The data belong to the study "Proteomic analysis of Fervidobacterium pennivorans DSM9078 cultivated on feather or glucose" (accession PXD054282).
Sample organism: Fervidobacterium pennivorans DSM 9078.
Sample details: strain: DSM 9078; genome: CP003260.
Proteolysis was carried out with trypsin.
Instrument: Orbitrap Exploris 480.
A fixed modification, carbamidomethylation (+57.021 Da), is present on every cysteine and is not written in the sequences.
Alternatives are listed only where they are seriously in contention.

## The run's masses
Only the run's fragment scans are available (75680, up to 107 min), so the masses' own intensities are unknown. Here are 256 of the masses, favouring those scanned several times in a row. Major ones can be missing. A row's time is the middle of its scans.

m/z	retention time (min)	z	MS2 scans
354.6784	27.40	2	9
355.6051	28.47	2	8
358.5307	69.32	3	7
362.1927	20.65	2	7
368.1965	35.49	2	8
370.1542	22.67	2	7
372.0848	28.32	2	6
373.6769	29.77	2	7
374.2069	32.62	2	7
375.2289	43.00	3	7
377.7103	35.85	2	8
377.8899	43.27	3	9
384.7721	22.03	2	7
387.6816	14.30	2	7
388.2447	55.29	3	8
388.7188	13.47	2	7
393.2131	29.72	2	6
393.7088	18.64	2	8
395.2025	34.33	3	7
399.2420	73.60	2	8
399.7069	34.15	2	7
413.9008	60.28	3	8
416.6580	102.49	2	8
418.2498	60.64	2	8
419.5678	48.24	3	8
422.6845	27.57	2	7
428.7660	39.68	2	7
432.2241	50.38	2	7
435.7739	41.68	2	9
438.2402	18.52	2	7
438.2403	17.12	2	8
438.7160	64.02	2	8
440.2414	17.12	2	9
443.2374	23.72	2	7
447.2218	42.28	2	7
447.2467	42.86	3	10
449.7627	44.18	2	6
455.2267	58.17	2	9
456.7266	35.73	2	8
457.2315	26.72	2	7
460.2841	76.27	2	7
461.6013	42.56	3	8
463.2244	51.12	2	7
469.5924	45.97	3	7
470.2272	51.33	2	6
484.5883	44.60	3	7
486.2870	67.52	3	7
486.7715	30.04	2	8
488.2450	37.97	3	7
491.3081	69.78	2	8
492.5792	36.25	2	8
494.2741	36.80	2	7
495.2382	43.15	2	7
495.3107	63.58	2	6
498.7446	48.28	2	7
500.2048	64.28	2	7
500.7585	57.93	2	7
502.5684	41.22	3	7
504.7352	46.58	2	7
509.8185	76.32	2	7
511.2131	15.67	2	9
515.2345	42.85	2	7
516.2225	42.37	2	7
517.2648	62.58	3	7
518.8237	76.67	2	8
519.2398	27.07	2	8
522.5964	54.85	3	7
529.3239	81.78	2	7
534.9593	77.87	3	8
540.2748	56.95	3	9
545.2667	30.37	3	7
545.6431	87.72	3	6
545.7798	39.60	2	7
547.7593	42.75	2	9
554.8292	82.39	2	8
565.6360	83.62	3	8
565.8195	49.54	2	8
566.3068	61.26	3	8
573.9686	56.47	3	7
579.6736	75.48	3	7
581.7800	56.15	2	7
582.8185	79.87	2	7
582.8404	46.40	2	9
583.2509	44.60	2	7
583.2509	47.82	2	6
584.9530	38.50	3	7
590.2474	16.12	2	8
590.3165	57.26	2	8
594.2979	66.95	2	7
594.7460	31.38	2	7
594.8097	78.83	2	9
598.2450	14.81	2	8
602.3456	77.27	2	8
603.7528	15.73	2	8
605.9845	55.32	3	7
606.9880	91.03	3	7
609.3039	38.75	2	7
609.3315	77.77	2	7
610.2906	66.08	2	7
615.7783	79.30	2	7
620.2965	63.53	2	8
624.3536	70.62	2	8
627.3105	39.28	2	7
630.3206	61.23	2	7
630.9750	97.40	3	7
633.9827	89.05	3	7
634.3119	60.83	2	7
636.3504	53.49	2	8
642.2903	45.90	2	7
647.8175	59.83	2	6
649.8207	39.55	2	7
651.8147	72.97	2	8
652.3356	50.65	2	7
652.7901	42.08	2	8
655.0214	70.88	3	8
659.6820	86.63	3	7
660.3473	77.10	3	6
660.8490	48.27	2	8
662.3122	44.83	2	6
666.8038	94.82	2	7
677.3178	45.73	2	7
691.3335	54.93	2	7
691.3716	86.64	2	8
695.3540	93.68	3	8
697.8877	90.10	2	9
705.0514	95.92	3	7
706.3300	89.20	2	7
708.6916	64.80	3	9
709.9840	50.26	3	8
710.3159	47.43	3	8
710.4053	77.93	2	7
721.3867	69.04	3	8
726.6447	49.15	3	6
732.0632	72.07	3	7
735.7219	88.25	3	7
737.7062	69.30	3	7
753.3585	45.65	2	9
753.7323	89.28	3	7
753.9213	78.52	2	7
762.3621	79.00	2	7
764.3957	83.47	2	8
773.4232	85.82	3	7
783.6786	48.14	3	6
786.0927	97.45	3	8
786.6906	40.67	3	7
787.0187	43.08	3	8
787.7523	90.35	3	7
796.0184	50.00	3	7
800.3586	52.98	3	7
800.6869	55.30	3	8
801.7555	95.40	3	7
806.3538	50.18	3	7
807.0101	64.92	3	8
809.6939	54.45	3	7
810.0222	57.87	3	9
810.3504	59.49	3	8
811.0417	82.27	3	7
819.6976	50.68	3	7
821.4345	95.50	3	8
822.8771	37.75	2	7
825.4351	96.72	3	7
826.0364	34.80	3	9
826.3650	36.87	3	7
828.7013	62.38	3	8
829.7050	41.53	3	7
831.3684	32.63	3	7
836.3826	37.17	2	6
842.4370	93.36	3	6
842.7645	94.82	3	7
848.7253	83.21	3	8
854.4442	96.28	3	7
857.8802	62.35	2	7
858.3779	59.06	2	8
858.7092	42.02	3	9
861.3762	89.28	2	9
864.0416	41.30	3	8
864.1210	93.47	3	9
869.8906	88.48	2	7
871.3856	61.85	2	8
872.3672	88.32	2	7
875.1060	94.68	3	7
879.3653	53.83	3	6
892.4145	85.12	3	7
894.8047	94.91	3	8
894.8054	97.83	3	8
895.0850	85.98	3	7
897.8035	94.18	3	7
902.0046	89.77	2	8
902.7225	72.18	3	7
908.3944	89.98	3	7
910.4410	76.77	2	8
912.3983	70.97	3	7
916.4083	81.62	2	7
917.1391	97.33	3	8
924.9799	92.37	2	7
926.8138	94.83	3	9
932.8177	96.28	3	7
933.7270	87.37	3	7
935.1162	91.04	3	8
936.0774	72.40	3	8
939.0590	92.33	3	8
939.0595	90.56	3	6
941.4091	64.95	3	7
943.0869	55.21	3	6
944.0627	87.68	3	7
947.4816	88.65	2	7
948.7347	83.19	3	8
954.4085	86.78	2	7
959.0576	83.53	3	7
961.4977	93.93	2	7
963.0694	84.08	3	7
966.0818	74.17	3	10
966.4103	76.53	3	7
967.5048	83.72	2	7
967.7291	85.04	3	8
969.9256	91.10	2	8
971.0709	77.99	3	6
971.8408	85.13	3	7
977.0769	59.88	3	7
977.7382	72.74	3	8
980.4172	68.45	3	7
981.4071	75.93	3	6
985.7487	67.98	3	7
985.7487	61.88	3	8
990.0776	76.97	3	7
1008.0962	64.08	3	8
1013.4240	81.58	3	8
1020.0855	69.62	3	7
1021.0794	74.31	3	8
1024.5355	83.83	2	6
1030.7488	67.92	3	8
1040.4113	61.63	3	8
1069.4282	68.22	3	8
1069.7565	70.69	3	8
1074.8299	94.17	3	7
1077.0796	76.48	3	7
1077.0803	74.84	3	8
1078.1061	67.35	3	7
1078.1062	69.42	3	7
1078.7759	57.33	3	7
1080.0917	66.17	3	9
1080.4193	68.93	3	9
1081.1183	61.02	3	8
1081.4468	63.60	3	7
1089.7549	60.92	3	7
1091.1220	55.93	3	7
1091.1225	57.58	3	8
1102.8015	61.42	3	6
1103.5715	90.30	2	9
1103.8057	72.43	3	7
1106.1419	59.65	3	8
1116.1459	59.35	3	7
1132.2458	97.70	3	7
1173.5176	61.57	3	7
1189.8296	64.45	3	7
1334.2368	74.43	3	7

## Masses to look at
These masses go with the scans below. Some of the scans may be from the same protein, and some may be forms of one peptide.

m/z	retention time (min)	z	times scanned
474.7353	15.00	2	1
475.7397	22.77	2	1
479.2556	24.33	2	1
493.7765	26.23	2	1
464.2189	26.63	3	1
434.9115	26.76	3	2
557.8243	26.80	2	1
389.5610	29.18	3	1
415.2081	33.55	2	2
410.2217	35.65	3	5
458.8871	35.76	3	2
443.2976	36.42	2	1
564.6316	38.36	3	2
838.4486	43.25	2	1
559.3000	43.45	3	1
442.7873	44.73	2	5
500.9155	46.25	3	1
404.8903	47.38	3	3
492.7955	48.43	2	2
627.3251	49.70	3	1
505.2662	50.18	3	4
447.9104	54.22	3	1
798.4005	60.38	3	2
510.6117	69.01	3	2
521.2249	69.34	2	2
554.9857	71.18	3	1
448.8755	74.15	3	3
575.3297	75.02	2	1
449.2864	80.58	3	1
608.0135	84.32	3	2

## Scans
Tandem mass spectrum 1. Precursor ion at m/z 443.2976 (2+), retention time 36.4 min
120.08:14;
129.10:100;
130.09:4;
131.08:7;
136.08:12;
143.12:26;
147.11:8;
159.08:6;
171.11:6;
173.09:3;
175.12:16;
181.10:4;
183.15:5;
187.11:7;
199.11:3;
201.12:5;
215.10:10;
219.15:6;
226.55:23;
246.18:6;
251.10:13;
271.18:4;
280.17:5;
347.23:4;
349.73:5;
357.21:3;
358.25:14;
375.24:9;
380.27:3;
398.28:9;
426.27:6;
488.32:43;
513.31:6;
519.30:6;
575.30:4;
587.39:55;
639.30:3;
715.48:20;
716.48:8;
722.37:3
Proposed peptide: GLKVISIR
How sure: firm
Protein: GTPase (Ferpe_0985, H9UC52)
Assigned peaks: 587.39 is y5, 488.32 is y4, 143.12 is a2, 715.48 is y6, 175.12 is y1, 358.25 is y6++, 398.28 is b4, 375.24 is y3, 171.11 is b2, 349.73 is y6-NH3++, 201.12 is IS internal, 271.18 is y2-NH3, 380.27 is b4-H2O

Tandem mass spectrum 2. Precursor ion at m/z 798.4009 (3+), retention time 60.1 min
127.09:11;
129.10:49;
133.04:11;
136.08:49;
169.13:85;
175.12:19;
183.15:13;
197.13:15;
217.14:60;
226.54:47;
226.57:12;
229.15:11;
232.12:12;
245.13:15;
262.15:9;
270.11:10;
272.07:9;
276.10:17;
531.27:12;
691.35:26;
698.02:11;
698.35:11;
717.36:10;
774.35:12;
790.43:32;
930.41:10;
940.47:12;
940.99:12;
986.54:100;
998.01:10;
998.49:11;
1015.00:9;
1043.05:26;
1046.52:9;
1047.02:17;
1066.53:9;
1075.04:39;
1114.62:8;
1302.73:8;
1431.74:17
Proposed peptide: LMGPDSTM(+15.99)IESTKPVVSVCAVR
How sure: firm
Protein: GTPase (Ferpe_0985, H9UC52)
Assigned peaks: 986.54 is y9, 169.13 is PV-CO internal, 217.14 is a2, 1075.04 is y20++, 790.43 is y7, 691.35 is y6, 175.12 is y1, 1431.74 is y13, 1047.02 is y19++ 13C, 245.13 is b2, 197.13 is PV internal, 940.47 is y17++, 698.02 is y19+++, 133.04 is C(cam) immonium, 998.01 is y18++, 270.11 is GPD internal, 1046.52 is y19++, 1066.53 is y20-NH3++, 1114.62 is y10, 1302.73 is y12

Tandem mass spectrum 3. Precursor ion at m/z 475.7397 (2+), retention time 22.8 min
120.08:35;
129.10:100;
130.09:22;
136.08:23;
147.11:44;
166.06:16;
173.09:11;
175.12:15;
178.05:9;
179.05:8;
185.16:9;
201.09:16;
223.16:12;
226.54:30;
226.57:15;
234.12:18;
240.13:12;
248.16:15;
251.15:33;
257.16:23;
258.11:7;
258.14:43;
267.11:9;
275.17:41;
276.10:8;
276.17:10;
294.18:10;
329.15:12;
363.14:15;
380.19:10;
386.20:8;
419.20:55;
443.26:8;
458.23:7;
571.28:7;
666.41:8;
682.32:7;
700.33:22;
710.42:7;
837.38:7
Proposed peptide: LHEYNFK
How sure: firm
Protein: Uncharacterized protein (Ferpe_1544, H9UDL8)
Assigned peaks: 129.10 is y1-H2O, 419.20 is y6++, 147.11 is y1, 120.08 is F immonium, 251.15 is b2, 136.08 is Y immonium, 130.09 is y1-NH3, 700.33 is y5, 223.16 is a2, 294.18 is y2, 276.17 is y2-H2O, 380.19 is b3, 571.28 is y4, 682.32 is y5-H2O, 837.38 is y6

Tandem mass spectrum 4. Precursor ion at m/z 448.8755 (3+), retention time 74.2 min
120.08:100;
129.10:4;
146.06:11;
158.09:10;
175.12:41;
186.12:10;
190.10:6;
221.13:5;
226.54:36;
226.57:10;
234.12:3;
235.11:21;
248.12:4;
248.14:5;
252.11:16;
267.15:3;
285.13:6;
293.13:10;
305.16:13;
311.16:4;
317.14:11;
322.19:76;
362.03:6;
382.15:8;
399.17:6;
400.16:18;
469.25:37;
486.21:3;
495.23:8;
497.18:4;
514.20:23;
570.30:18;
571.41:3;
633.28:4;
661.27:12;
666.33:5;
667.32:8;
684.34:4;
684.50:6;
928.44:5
Proposed peptide: DFHNFNTFFR
How sure: firm
Protein: GTPase (Ferpe_0985, H9UC52)
Assigned peaks: 120.08 is F immonium, 322.19 is y2, 175.12 is y1, 469.25 is y3, 514.20 is b4, 235.11 is a2, 570.30 is y4, 400.16 is b3, 252.11 is HN internal, 305.16 is y2-NH3, 661.27 is b5, 158.09 is y1-NH3, 382.15 is b3-H2O, 667.32 is y5-NH3, 285.13 is FH internal, 666.33 is y5-H2O, 497.18 is b4-NH3, 684.34 is y5, 633.28 is a5, 486.21 is a4

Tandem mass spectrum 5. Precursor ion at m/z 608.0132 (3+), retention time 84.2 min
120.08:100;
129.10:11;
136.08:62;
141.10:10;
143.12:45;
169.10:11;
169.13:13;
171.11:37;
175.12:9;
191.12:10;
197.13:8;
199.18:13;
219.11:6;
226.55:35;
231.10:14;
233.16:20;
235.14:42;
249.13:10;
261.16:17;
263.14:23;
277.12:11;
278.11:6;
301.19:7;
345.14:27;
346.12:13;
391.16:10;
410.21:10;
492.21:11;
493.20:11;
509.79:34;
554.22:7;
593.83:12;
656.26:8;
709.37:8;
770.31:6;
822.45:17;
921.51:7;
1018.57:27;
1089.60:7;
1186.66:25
Proposed peptide: YVFILPAPVIENYKR
How sure: firm
Protein: Uncharacterized protein (Ferpe_1544, H9UDL8)
Assigned peaks: 120.08 is F immonium, 136.08 is Y immonium, 235.14 is a2, 509.79 is y8++, 1018.57 is y8, 1186.66 is y10, 263.14 is b2, 233.16 is FI-CO internal, 822.45 is y6, 261.16 is FI internal, 169.13 is PV-CO internal, 593.83 is y10++, 169.10 is PA internal, 141.10 is PA-CO internal, 410.21 is b3, 175.12 is y1, 709.37 is y5, 197.13 is PV internal, 1089.60 is y9, 921.51 is y7, 278.11 is NY internal

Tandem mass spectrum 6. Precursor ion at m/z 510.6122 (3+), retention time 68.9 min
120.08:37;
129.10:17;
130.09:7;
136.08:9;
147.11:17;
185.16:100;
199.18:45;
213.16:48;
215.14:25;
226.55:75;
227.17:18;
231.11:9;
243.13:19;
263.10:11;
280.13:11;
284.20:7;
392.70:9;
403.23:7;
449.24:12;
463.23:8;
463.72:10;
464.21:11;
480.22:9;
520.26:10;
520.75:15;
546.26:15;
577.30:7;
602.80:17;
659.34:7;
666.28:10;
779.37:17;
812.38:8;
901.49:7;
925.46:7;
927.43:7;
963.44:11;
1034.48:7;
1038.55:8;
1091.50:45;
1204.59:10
Proposed peptide: VIILGAAGRDFHNF
How sure: good
Protein: GTPase (Ferpe_0985, H9UC52)
Assigned peaks: 185.16 is a2, 213.16 is b2, 1091.50 is y10, 199.18 is II-CO internal, 120.08 is F immonium, 227.17 is II internal, 602.80 is y11++, 546.26 is y10++, 263.10 is y2-NH3, 963.44 is y8, 280.13 is y2, 1204.59 is y11, 284.20 is ILG internal, 659.34 is y12++, 1034.48 is y9

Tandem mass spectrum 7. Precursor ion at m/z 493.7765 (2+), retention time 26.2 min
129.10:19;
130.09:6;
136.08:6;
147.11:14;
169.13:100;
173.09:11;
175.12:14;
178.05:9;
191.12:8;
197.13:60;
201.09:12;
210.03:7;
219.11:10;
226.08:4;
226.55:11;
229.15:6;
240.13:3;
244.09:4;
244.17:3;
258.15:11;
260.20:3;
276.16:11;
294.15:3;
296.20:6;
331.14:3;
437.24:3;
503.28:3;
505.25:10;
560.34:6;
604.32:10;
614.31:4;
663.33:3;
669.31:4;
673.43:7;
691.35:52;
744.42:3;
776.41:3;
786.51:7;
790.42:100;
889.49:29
Relative to scan 2, this peptide measures about 1406.64 Da lighter. Shared peaks include scan 2's y1, y6 and y7.
Proposed peptide: PVVSVCAVR
How sure: firm
Protein: GTPase (Ferpe_0985, H9UC52)
Assigned peaks: 169.13 is a2, 790.42 is y7, 197.13 is b2, 691.35 is y6, 889.49 is y8, 175.12 is y1, 505.25 is y4, 604.32 is y5, 296.20 is b3, 331.14 is VCA internal

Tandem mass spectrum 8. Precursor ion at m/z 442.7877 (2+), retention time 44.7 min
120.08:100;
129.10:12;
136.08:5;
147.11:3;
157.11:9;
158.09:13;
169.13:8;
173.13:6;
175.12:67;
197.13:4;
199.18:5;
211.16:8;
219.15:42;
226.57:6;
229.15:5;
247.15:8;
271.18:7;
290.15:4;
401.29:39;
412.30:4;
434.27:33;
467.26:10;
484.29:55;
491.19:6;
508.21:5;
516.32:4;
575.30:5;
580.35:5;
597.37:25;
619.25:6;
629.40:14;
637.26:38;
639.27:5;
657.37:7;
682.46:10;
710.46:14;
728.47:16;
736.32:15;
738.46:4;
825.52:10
Proposed peptide: RVLDILR
How sure: firm
Protein: GTPase (Ferpe_0985, H9UC52)
Assigned peaks: 175.12 is y1, 484.29 is b4, 401.29 is y3, 434.27 is precursor-NH3++, 597.37 is b5, 728.47 is y6, 710.46 is b6, 629.40 is y5, 158.09 is y1-NH3, 467.26 is b4-NH3, 682.46 is a6, 157.11 is y1-H2O, 271.18 is y2-NH3, 580.35 is b5-NH3, 516.32 is y4

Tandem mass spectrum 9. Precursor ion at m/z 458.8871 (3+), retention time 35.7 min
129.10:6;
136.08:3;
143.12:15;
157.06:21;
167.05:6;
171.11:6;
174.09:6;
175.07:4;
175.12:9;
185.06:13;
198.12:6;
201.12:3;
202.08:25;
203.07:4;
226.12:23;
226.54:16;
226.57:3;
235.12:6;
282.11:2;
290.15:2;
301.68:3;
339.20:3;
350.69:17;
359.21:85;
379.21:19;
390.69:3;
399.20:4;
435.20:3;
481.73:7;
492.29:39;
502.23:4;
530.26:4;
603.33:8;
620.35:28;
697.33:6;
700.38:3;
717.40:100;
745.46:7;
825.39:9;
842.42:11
Proposed peptide: SDLPHQYVMER
How sure: good
Protein: GTPase (Ferpe_0985, H9UC52)
Assigned peaks: 185.06 is b2-H2O, 175.12 is y1, 825.39 is y6, 481.73 is y7++, 697.33 is y5, 203.07 is b2, 530.26 is y8++, 175.07 is a2, 136.08 is Y immonium, 435.20 is y3

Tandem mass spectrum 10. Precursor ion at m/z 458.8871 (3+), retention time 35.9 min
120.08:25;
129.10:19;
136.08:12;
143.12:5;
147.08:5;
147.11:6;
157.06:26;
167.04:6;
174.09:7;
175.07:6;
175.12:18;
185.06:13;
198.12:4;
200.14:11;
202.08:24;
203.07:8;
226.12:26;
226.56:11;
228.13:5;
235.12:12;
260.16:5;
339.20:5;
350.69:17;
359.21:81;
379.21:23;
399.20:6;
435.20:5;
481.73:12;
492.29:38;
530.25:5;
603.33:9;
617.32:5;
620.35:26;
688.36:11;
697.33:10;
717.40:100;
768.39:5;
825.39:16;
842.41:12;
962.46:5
The same precursor as scan 9 and at about the same time. Recurring here: scan 9's b2, y1, y3, y5, y6, y7++ and y8++.
Proposed peptide: SDLPHQYVMER
How sure: firm
Protein: GTPase (Ferpe_0985, H9UC52)
Assigned peaks: 175.12 is y1, 825.39 is y6, 185.06 is b2-H2O, 136.08 is Y immonium, 481.73 is y7++, 697.33 is y5, 203.07 is b2, 175.07 is a2, 530.25 is y8++, 435.20 is y3, 962.46 is y7

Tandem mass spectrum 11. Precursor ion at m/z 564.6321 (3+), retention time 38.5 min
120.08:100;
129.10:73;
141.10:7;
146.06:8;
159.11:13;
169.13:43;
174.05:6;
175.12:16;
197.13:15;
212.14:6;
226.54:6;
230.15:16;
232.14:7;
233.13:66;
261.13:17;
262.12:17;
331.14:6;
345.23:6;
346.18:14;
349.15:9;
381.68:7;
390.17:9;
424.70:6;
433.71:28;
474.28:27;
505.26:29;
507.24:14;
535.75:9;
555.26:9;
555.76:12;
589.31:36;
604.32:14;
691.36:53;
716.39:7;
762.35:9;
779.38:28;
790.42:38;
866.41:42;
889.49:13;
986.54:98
Compared with scan 2, the neutral mass is about 701.31 Da lighter. The peaks in common include scan 2's y1, y6, y7 and y9.
Proposed peptide: M(+15.99)IESTKPVVSVCAVR
How sure: firm
Protein: GTPase (Ferpe_0985, H9UC52)
Assigned peaks: 986.54 is y9, 233.13 is a2, 691.36 is y6, 790.42 is y7, 505.26 is y4, 261.13 is b2, 175.12 is y1, 230.15 is TK internal, 197.13 is b2-CH4SO, 604.32 is y5, 346.18 is y6++, 889.49 is y8, 390.17 is b3, 716.39 is y13++, 212.14 is TK-H2O internal, 345.23 is y3, 331.14 is VCA internal

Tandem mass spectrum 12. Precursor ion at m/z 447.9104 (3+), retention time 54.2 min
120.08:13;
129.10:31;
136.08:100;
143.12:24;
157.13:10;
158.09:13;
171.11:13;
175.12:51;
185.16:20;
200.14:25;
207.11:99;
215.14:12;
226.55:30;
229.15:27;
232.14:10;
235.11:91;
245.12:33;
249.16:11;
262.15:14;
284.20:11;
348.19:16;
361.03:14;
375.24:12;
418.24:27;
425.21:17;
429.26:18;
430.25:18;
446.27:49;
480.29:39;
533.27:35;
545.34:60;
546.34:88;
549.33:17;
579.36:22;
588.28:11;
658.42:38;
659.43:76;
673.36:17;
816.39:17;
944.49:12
Proposed peptide: NLGIKDLYYSR
How sure: firm
Protein: Uncharacterized protein (Ferpe_1544, H9UDL8)
Assigned peaks: 136.08 is Y immonium, 175.12 is y1, 245.12 is y2-NH3, 200.14 is a2, 816.39 is y6, 425.21 is y3, 262.15 is y2, 158.09 is y1-NH3, 944.49 is y7, 284.20 is LGI internal, 588.28 is y4

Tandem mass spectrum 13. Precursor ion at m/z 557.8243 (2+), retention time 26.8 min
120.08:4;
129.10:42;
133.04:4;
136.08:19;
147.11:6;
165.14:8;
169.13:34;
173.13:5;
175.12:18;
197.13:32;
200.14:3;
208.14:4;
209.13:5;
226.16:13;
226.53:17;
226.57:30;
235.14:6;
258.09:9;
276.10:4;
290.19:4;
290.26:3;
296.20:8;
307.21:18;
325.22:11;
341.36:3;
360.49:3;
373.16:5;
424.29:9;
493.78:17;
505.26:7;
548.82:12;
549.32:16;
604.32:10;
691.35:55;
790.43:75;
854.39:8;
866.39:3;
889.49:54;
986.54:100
Against scan 7, this peptide measures about 128.10 Da heavier. The peaks in common include that scan's y1, y4, y5, y6, y7 and y8. Shifted by that mass: that scan's b2 to 325.22 (b3 here), b3 to 424.29 (b4 here).
Proposed peptide: KPVVSVCAVR
How sure: firm
Protein: GTPase (Ferpe_0985, H9UC52)
Assigned peaks: 986.54 is y9, 790.43 is y7, 691.35 is y6, 889.49 is y8, 169.13 is PV-CO internal, 197.13 is PV internal, 307.21 is b3-H2O, 175.12 is y1, 493.78 is y9++, 226.16 is b2, 548.82 is precursor-H2O++, 325.22 is b3, 604.32 is y5, 424.29 is b4, 296.20 is PVV internal, 505.26 is y4, 209.13 is b2-NH3, 133.04 is C(cam) immonium, 208.14 is b2-H2O

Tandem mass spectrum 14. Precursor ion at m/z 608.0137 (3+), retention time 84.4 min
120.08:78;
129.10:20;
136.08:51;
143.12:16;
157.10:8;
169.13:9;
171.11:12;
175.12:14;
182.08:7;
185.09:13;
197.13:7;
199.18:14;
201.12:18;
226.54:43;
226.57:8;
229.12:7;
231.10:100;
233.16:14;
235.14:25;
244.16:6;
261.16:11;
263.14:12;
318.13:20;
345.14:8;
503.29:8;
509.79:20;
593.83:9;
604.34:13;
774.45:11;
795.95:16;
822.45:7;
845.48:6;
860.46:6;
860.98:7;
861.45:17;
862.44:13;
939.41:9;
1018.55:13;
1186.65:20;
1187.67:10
The same precursor as scan 5 and at about the same time. Recurring here: that scan's b2, y1, y6, y8, y8++, y10 and y10++.
Proposed peptide: YVFILPAPVIENYKR
How sure: good
Protein: Uncharacterized protein (Ferpe_1544, H9UDL8)
Assigned peaks: 120.08 is F immonium, 136.08 is Y immonium, 235.14 is a2, 509.79 is y8++, 1186.65 is y10, 175.12 is y1, 1018.55 is y8, 263.14 is b2, 593.83 is y10++, 822.45 is y6

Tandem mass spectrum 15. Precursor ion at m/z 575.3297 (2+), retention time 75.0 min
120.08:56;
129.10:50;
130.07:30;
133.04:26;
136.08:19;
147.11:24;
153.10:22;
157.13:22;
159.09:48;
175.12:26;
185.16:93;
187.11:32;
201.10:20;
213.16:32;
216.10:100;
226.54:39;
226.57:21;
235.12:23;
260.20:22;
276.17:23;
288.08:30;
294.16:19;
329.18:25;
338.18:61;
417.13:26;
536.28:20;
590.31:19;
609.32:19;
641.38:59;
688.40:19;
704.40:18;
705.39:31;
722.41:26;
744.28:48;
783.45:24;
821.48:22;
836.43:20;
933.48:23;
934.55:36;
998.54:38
Proposed peptide: SQLVIFSDIK
How sure: firm
Protein: Uncharacterized protein (Ferpe_1544, H9UDL8)
Assigned peaks: 216.10 is b2, 120.08 is F immonium, 129.10 is y1-H2O, 934.55 is y8, 705.39 is y6-NH3, 722.41 is y6, 329.18 is b3, 147.11 is y1, 260.20 is y2, 821.48 is y7, 688.40 is b6, 609.32 is y5, 704.40 is y6-H2O

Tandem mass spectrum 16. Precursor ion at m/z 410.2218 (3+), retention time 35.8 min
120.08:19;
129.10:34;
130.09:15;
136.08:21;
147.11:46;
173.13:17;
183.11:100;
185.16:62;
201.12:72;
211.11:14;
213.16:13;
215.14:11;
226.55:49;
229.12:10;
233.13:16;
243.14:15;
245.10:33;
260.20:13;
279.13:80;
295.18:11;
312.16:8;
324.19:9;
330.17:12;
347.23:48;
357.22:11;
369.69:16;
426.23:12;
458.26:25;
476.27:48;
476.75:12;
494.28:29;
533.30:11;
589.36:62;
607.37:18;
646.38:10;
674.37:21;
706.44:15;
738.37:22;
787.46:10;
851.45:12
Proposed peptide: VISIRHPM(+15.99)PY
How sure: tentative
Protein: GTPase (Ferpe_0985, H9UC52), if the peptide is right
Assigned peaks: 279.13 is y2, 185.16 is a2, 136.08 is Y immonium, 706.44 is b6, 213.16 is b2

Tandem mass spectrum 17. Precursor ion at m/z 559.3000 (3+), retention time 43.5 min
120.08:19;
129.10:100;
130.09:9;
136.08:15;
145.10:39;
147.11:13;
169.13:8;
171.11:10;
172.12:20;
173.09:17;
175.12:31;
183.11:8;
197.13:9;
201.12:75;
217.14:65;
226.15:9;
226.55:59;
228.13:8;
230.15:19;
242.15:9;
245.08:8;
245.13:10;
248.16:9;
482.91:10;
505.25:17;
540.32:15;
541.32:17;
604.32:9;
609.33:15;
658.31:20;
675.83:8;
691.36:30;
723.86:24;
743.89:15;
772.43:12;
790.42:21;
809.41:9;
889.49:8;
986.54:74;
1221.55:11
Relative to scan 11, this peptide measures about 16.00 Da lighter. Shared peaks include that scan's y1, y4, y5, y6, y7, y8 and y9. Shifted by that mass: that scan's b2 to 245.13.
Proposed peptide: MIESTKPVVSVCAVR
How sure: firm
Protein: GTPase (Ferpe_0985, H9UC52)
Assigned peaks: 986.54 is y9, 217.14 is a2, 175.12 is y1, 691.36 is y6, 790.42 is y7, 505.25 is y4, 245.13 is b2, 604.32 is y5, 889.49 is y8

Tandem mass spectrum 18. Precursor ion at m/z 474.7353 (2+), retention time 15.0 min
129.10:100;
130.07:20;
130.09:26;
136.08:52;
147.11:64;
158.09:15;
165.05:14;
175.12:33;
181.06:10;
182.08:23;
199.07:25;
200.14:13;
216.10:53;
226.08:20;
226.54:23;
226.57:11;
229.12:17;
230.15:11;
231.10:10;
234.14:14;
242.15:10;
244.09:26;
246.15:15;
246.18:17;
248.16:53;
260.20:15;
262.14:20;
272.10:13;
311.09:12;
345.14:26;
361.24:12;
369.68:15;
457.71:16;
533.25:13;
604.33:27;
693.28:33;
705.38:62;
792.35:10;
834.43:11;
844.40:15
Proposed peptide: NETENITK
How sure: firm
Protein: BirA, biotin-(Acetyl-CoA-carboxylase) ligase (Ferpe_1645, H9UDW0)
Assigned peaks: 129.10 is y1-H2O, 147.11 is y1, 705.38 is y6, 248.16 is y2, 216.10 is a2, 604.33 is y5, 345.14 is b3, 244.09 is b2, 130.09 is y1-NH3, 226.08 is b2-H2O, 361.24 is y3, 230.15 is y2-H2O

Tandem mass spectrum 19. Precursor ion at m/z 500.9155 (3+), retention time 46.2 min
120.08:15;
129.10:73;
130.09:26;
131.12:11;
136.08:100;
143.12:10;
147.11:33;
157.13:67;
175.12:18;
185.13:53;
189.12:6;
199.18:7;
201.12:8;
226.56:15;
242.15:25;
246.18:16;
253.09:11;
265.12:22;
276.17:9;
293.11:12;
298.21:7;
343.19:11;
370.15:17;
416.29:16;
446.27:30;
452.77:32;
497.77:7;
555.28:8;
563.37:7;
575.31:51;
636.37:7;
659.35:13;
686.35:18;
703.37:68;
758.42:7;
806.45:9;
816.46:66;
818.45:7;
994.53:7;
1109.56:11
Proposed peptide: YEVDSTNEFLKR
How sure: good
Protein: BirA, biotin-(Acetyl-CoA-carboxylase) ligase (Ferpe_1645, H9UDW0)
Assigned peaks: 136.08 is Y immonium, 265.12 is a2, 175.12 is y1, 416.29 is y3, 120.08 is F immonium, 293.11 is b2, 1109.56 is y9, 806.45 is y6, 555.28 is y9++, 994.53 is y8, 497.77 is y8++, 563.37 is y4

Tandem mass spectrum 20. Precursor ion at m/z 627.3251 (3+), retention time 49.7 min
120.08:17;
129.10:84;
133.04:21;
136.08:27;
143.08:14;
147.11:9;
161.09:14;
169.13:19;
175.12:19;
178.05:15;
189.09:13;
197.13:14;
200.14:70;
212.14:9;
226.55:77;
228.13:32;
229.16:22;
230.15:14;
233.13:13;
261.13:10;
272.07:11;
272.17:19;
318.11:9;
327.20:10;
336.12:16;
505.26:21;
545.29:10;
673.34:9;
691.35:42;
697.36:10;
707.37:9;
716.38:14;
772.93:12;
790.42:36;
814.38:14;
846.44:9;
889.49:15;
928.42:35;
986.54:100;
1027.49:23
Against scan 11, the neutral mass is about 188.08 Da heavier. Shared peaks include scan 11's y1, y4, y6, y7, y8, y9 and y13++.
Proposed peptide: STM(+15.99)IESTKPVVSVCAVR
How sure: firm
Protein: GTPase (Ferpe_0985, H9UC52)
Assigned peaks: 986.54 is y9, 691.35 is y6, 790.42 is y7, 505.26 is y4, 133.04 is C(cam) immonium, 175.12 is y1, 336.12 is b3, 889.49 is y8, 161.09 is a2, 716.38 is y13++, 189.09 is b2, 772.93 is y14++, 327.20 is TKP internal, 846.44 is y15++, 707.37 is y13-H2O++, 673.34 is y6-H2O, 318.11 is b3-H2O

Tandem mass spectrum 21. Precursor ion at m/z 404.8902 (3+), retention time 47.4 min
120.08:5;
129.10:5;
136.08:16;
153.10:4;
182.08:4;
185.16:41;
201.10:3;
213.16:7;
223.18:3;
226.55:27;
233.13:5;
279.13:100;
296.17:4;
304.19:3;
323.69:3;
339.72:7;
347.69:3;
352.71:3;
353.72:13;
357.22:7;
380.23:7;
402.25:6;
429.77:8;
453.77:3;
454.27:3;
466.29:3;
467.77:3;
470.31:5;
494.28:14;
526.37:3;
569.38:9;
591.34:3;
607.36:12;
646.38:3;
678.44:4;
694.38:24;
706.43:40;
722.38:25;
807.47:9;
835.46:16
Proposed peptide: VISIRHPMPY
How sure: firm
Protein: GTPase (Ferpe_0985, H9UC52)
Assigned peaks: 279.13 is y2, 185.16 is a2, 706.43 is b6, 136.08 is Y immonium, 494.28 is SIRH internal, 353.72 is b6++, 569.38 is b5, 213.16 is b2, 357.22 is SIR internal, 402.25 is b7++, 470.31 is ISIR internal, 182.08 is y1, 678.44 is a6, 467.77 is b8++

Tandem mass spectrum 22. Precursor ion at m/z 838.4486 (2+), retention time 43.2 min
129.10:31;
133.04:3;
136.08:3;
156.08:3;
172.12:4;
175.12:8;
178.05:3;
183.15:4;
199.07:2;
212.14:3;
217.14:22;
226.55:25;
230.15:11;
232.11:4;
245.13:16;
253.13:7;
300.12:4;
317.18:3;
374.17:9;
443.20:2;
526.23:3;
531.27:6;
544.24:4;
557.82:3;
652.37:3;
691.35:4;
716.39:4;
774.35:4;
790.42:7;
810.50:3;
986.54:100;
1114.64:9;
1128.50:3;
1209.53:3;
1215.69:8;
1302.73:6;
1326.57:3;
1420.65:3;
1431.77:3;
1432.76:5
Same neutral mass as scan 17, at another charge and at about the same time. The peaks in common include scan 17's b2, y1, y6, y7 and y9.
Proposed peptide: MIESTKPVVSVCAVR
How sure: firm
Protein: GTPase (Ferpe_0985, H9UC52)
Assigned peaks: 986.54 is y9, 217.14 is a2, 245.13 is b2, 230.15 is TK internal, 1114.64 is y10, 374.17 is b3, 175.12 is y1, 1215.69 is y11, 790.42 is y7, 1302.73 is y12, 716.39 is y13++, 544.24 is b5-H2O, 691.35 is y6, 557.82 is y10++, 1431.77 is y13, 133.04 is C(cam) immonium, 212.14 is TK-H2O internal, 443.20 is b4-H2O

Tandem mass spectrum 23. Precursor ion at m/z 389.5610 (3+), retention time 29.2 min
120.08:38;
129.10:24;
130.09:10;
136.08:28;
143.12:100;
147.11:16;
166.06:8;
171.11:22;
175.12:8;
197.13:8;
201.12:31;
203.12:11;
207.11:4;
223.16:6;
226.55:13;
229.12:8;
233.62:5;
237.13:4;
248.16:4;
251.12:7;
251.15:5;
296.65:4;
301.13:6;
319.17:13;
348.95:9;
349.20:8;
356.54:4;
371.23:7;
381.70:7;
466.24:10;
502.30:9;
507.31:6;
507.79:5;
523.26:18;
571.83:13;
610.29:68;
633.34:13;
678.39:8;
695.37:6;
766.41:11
Proposed peptide: VHIGLHVYTK
How sure: good
Protein: BirA, biotin-(Acetyl-CoA-carboxylase) ligase (Ferpe_1645, H9UDW0)
Assigned peaks: 136.08 is Y immonium, 129.10 is y1-H2O, 147.11 is y1, 130.09 is y1-NH3, 356.54 is y9+++, 248.16 is y2, 237.13 is b2

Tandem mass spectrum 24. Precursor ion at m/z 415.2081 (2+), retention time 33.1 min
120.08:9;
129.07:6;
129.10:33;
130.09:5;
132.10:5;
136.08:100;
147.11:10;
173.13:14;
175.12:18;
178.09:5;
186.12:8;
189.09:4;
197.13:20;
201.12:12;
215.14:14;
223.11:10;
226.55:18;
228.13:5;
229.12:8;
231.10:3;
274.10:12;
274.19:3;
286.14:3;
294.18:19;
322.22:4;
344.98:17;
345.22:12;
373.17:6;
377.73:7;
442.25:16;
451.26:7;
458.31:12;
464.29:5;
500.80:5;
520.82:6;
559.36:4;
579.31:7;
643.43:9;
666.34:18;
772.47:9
Proposed peptide: YSDAVFK
How sure: firm
Protein: Uncharacterized protein (Ferpe_1544, H9UDL8)
Assigned peaks: 136.08 is Y immonium, 129.10 is y1-H2O, 294.18 is y2, 666.34 is y6, 274.10 is SDA internal, 223.11 is a2, 147.11 is y1, 120.08 is F immonium, 579.31 is y5, 373.17 is SDAV internal, 464.29 is y4, 130.09 is y1-NH3, 286.14 is DAV internal
Likely co-fragmented peptide: EIVEEGKIAVR/3 at m/z 414.91, with 175.12 is y1, 274.19 is y2, 345.22 is y3, 458.31 is y4, 643.43 is y6, 772.47 is y7

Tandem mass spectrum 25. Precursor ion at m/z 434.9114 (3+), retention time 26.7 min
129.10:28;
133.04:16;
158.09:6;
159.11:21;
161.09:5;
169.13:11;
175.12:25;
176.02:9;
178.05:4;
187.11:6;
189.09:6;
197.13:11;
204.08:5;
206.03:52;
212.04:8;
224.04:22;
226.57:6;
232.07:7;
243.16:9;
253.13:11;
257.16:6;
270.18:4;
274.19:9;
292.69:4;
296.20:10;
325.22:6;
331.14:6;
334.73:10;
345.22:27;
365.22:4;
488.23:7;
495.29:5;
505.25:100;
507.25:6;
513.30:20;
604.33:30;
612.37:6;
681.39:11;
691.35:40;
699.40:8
Relative to scan 13, the neutral mass is about 188.08 Da heavier. The peaks in common include that scan's y1, y4, y5 and y6. Moved by the same mass: that scan's b3 to 513.30 (b5 here), b4 to 612.37 (b6 here).
Proposed peptide: STKPVVSVCAVR
How sure: firm
Protein: GTPase (Ferpe_0985, H9UC52)
Assigned peaks: 505.25 is y4, 691.35 is y6, 604.33 is y5, 345.22 is y3, 175.12 is y1, 159.11 is VS-CO internal, 513.30 is b5, 133.04 is C(cam) immonium, 681.39 is b7-H2O, 169.13 is PV-CO internal, 197.13 is PV internal, 253.13 is y4++, 296.20 is PVV internal, 274.19 is y2, 699.40 is b7, 488.23 is y4-NH3, 232.07 is CA internal, 257.16 is y2-NH3, 612.37 is b6, 331.14 is VCA internal, 187.11 is VS internal, 189.09 is b2, 325.22 is KPV internal, 158.09 is y1-NH3, 204.08 is CA-CO internal, 495.29 is b5-H2O, 161.09 is a2

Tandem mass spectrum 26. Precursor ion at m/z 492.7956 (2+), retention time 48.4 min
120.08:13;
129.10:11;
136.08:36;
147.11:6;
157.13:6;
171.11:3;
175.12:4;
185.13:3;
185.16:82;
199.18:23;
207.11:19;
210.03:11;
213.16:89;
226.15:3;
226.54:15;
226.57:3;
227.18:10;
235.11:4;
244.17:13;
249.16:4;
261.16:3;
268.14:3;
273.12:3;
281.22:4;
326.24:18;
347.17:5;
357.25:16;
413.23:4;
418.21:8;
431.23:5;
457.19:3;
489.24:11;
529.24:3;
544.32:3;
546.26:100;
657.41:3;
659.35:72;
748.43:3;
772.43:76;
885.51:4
Against scan 6, the neutral mass is about 545.24 Da lighter. Shared peaks include that scan's b2. Shifted by that mass: that scan's y8 to 418.21 (y4 here), y9 to 489.24 (y5 here), y10 to 546.26 (y6 here), y11 to 659.35 (y7 here).
Proposed peptide: VIILGAAGRD
How sure: firm
Protein: GTPase (Ferpe_0985, H9UC52)
Assigned peaks: 546.26 is y6, 213.16 is b2, 185.16 is a2, 772.43 is y8, 659.35 is y7, 199.18 is II-CO internal, 326.24 is b3, 489.24 is y5, 227.18 is II internal, 418.21 is y4, 347.17 is y3, 885.51 is y9, 273.12 is y2-NH3, 171.11 is LG internal

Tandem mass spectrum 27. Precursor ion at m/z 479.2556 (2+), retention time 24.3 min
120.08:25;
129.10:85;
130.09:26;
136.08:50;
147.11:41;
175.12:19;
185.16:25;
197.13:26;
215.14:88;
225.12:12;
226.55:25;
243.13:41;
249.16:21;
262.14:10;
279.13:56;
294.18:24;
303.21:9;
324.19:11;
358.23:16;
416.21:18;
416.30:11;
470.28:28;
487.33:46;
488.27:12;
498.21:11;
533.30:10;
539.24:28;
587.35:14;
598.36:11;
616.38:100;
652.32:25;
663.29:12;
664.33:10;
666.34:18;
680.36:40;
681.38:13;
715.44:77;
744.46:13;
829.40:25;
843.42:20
Compared with scan 24, the neutral mass is about 128.10 Da heavier. Shared peaks include scan 24's y1, y2 and y6.
Proposed peptide: KYSDAVFK
How sure: firm
Protein: Uncharacterized protein (Ferpe_1544, H9UDL8)
Assigned peaks: 129.10 is y1-H2O, 136.08 is Y immonium, 147.11 is y1, 130.09 is y1-NH3, 120.08 is F immonium, 829.40 is y7, 294.18 is y2, 666.34 is y6, 664.33 is b6

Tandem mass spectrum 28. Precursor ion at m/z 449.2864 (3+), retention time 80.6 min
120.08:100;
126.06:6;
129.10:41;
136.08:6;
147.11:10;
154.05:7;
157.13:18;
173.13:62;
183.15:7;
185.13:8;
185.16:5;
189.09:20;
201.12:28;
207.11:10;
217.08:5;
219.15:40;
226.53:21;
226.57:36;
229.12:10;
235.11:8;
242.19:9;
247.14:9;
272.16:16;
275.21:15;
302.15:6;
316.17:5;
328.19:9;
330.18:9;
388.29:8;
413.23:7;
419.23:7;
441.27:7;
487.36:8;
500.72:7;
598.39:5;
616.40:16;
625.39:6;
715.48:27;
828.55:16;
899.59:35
Proposed peptide: VFSIAIVEVLKK
How sure: firm
Protein: BirA, biotin-(Acetyl-CoA-carboxylase) ligase (Ferpe_1645, H9UDW0)
Assigned peaks: 120.08 is F immonium, 173.13 is SI-CO internal, 129.10 is y1-H2O, 219.15 is a2, 899.59 is y8, 201.12 is SI internal, 715.48 is y6, 157.13 is IA-CO internal, 828.55 is y7, 272.16 is SIA internal, 616.40 is y5, 275.21 is y2, 207.11 is FS-CO internal, 147.11 is y1, 229.12 is VE internal, 247.14 is b2, 242.19 is LK internal, 328.19 is VEV internal, 185.13 is IA internal, 487.36 is y4, 388.29 is y3, 235.11 is FS internal, 441.27 is IVEV internal, 598.39 is y5-H2O, 316.17 is b3-H2O

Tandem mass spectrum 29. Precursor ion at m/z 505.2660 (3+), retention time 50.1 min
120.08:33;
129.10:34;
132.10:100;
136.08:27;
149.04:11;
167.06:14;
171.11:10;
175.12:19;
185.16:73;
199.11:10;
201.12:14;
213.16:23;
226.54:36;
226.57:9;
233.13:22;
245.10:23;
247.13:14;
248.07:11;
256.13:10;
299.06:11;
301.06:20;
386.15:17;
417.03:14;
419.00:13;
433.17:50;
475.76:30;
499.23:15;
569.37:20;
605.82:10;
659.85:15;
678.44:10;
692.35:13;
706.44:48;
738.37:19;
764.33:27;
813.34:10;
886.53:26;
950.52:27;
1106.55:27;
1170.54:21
Against scan 21, this peptide measures about 301.13 Da heavier. Shared peaks include that scan's b2, b5 and b6.
Proposed peptide: VISIRHPM(+15.99)PYGDL
How sure: good
Protein: GTPase (Ferpe_0985, H9UC52)
Assigned peaks: 132.10 is y1, 185.16 is a2, 433.17 is PYGD internal, 706.44 is b6, 475.76 is b8++, 136.08 is Y immonium, 950.52 is b8, 886.53 is b8-CH4SO, 213.16 is b2, 569.37 is b5, 247.13 is y2, 605.82 is b10++, 678.44 is a6

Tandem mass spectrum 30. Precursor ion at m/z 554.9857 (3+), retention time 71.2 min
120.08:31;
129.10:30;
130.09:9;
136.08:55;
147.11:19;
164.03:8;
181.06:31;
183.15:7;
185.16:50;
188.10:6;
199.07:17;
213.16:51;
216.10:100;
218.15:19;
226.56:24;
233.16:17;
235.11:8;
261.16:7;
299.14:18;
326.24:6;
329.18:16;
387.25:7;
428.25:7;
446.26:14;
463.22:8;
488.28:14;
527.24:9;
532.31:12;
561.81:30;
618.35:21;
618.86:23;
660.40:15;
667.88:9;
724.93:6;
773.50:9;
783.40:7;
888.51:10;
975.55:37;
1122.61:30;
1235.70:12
Against scan 15, the neutral mass is about 513.29 Da heavier. Recurring here: scan 15's b2, b3 and y1. Moved by the same mass: that scan's y5 to 1122.61 (y10 here), y6 to 1235.70 (y11 here).
Proposed peptide: SQLVIFSDIKNTVAK
How sure: firm
Protein: Uncharacterized protein (Ferpe_1544, H9UDL8)
Assigned peaks: 216.10 is b2, 213.16 is LV internal, 185.16 is LV-CO internal, 975.55 is y9, 120.08 is F immonium, 129.10 is y1-H2O, 1122.61 is y10, 561.81 is y10++, 618.86 is y11++ 13C, 618.35 is y11++, 147.11 is y1, 218.15 is y2, 199.07 is b2-NH3, 233.16 is IF-CO internal, 329.18 is b3, 660.40 is y6, 488.28 is y9++, 532.31 is y5, 1235.70 is y11, 888.51 is y8, 667.88 is y12++, 130.09 is y1-NH3, 235.11 is FS internal, 463.22 is IFSD internal, 387.25 is y7++, 261.16 is IF internal, 428.25 is b4, 188.10 is a2, 326.24 is LVI internal

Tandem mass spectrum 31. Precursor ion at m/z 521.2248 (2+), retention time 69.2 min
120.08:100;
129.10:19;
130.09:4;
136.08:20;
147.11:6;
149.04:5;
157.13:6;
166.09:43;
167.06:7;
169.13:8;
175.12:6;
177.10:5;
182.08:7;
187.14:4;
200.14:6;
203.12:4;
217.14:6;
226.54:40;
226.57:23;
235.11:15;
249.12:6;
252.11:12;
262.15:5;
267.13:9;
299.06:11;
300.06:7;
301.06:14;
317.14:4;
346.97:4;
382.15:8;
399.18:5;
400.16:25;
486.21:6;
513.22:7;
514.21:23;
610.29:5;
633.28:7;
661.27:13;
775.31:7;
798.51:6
Relative to scan 4, this peptide measures about 303.17 Da lighter. The peaks in common include scan 4's b3, b4 and b5. Moved by the same mass: scan 4's y3 to 166.09 (y1 here), y4 to 267.13 (y2 here).
Proposed peptide: DFHNFNTF
How sure: firm
Protein: GTPase (Ferpe_0985, H9UC52)
Assigned peaks: 120.08 is F immonium, 166.09 is y1, 400.16 is b3, 514.21 is b4, 235.11 is a2, 661.27 is b5, 252.11 is HN internal, 267.13 is y2, 382.15 is b3-H2O, 513.22 is HNFN internal, 775.31 is b6, 633.28 is a5, 249.12 is y2-H2O, 486.21 is a4, 399.18 is FHN internal

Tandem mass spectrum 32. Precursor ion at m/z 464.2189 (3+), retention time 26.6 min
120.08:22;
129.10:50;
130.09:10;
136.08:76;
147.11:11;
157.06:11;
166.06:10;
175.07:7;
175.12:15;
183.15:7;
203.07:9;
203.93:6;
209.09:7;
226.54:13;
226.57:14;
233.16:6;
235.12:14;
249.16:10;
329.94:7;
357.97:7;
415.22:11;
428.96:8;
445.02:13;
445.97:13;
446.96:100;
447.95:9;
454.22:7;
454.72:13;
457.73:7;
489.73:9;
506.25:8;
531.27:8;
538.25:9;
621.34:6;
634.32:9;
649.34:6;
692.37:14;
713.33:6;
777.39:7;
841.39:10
Relative to scan 9, this peptide measures about 16.00 Da heavier. The peaks in common include that scan's b2 and y1. Shifted by that mass, divided by the ion's charge: scan 9's y5 to 713.33, y7++ to 489.73, y8++ to 538.25.
Proposed peptide: SDLPHQYVM(+15.99)ER
How sure: good
Protein: GTPase (Ferpe_0985, H9UC52)
Assigned peaks: 136.08 is Y immonium, 175.12 is y1, 841.39 is b7, 489.73 is y7++, 203.07 is b2, 538.25 is y8++, 506.25 is y8-CH4SO++, 777.39 is y6-CH4SO, 175.07 is a2, 457.73 is y7-CH4SO++, 649.34 is y5-CH4SO, 713.33 is y5

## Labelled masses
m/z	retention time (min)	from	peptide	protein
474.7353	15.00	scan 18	NETENITK	BirA, biotin-(Acetyl-CoA-carboxylase) ligase (H9UDW0)
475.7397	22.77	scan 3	LHEYNFK	Uncharacterized protein (H9UDL8)
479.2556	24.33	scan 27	KYSDAVFK	Uncharacterized protein (H9UDL8)
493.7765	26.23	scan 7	PVVSVCAVR	GTPase (H9UC52)
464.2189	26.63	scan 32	SDLPHQYVM(+15.99)ER	GTPase (H9UC52)
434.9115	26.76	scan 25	STKPVVSVCAVR	GTPase (H9UC52)
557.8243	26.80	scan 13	KPVVSVCAVR	GTPase (H9UC52)
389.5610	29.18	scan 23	VHIGLHVYTK	BirA, biotin-(Acetyl-CoA-carboxylase) ligase (H9UDW0)
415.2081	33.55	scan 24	YSDAVFK	Uncharacterized protein (H9UDL8)
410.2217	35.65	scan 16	VISIRHPM(+15.99)PY (uncertain)	GTPase (H9UC52), if the peptide is right
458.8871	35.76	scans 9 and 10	SDLPHQYVMER	GTPase (H9UC52)
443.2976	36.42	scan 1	GLKVISIR	GTPase (H9UC52)
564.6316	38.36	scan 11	M(+15.99)IESTKPVVSVCAVR	GTPase (H9UC52)
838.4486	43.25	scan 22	MIESTKPVVSVCAVR	GTPase (H9UC52)
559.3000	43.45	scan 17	MIESTKPVVSVCAVR	GTPase (H9UC52)
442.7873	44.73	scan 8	RVLDILR	GTPase (H9UC52)
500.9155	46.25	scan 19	YEVDSTNEFLKR	BirA, biotin-(Acetyl-CoA-carboxylase) ligase (H9UDW0)
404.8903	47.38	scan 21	VISIRHPMPY	GTPase (H9UC52)
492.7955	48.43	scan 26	VIILGAAGRD	GTPase (H9UC52)
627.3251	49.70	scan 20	STM(+15.99)IESTKPVVSVCAVR	GTPase (H9UC52)
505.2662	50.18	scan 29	VISIRHPM(+15.99)PYGDL	GTPase (H9UC52)
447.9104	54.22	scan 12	NLGIKDLYYSR	Uncharacterized protein (H9UDL8)
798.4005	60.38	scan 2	LMGPDSTM(+15.99)IESTKPVVSVCAVR	GTPase (H9UC52)
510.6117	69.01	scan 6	VIILGAAGRDFHNF	GTPase (H9UC52)
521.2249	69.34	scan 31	DFHNFNTF	GTPase (H9UC52)
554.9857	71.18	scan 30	SQLVIFSDIKNTVAK	Uncharacterized protein (H9UDL8)
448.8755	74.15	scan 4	DFHNFNTFFR	GTPase (H9UC52)
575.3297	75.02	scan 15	SQLVIFSDIK	Uncharacterized protein (H9UDL8)
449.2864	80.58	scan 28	VFSIAIVEVLKK	BirA, biotin-(Acetyl-CoA-carboxylase) ligase (H9UDW0)
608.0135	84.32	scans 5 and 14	YVFILPAPVIENYKR	Uncharacterized protein (H9UDL8)

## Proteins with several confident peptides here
- Scans 1, 2, 4, 6, 7, 8, 9, 10, 11, 13, 17, 20, 21, 22, 25, 26, 29, 31 and 32: 15 peptides of GTPase (Ferpe_0985, H9UC52). These scans cover residues 8-26, 87-97, 110-131, 142-148 and 151-166 of its 447 residues. Scan 16 may belong here too.
- Scans 3, 5, 12, 14, 15, 24, 27 and 30: 7 peptides of Uncharacterized protein (Ferpe_1544, H9UDL8). These scans cover residues 4-36, 63-70 and 96-110 of its 135 residues.
- Scans 18, 19, 23 and 28: 4 peptides of BirA, biotin-(Acetyl-CoA-carboxylase) ligase (Ferpe_1645, H9UDW0). These scans cover residues 10-21, 65-86 and 176-183 of its 237 residues.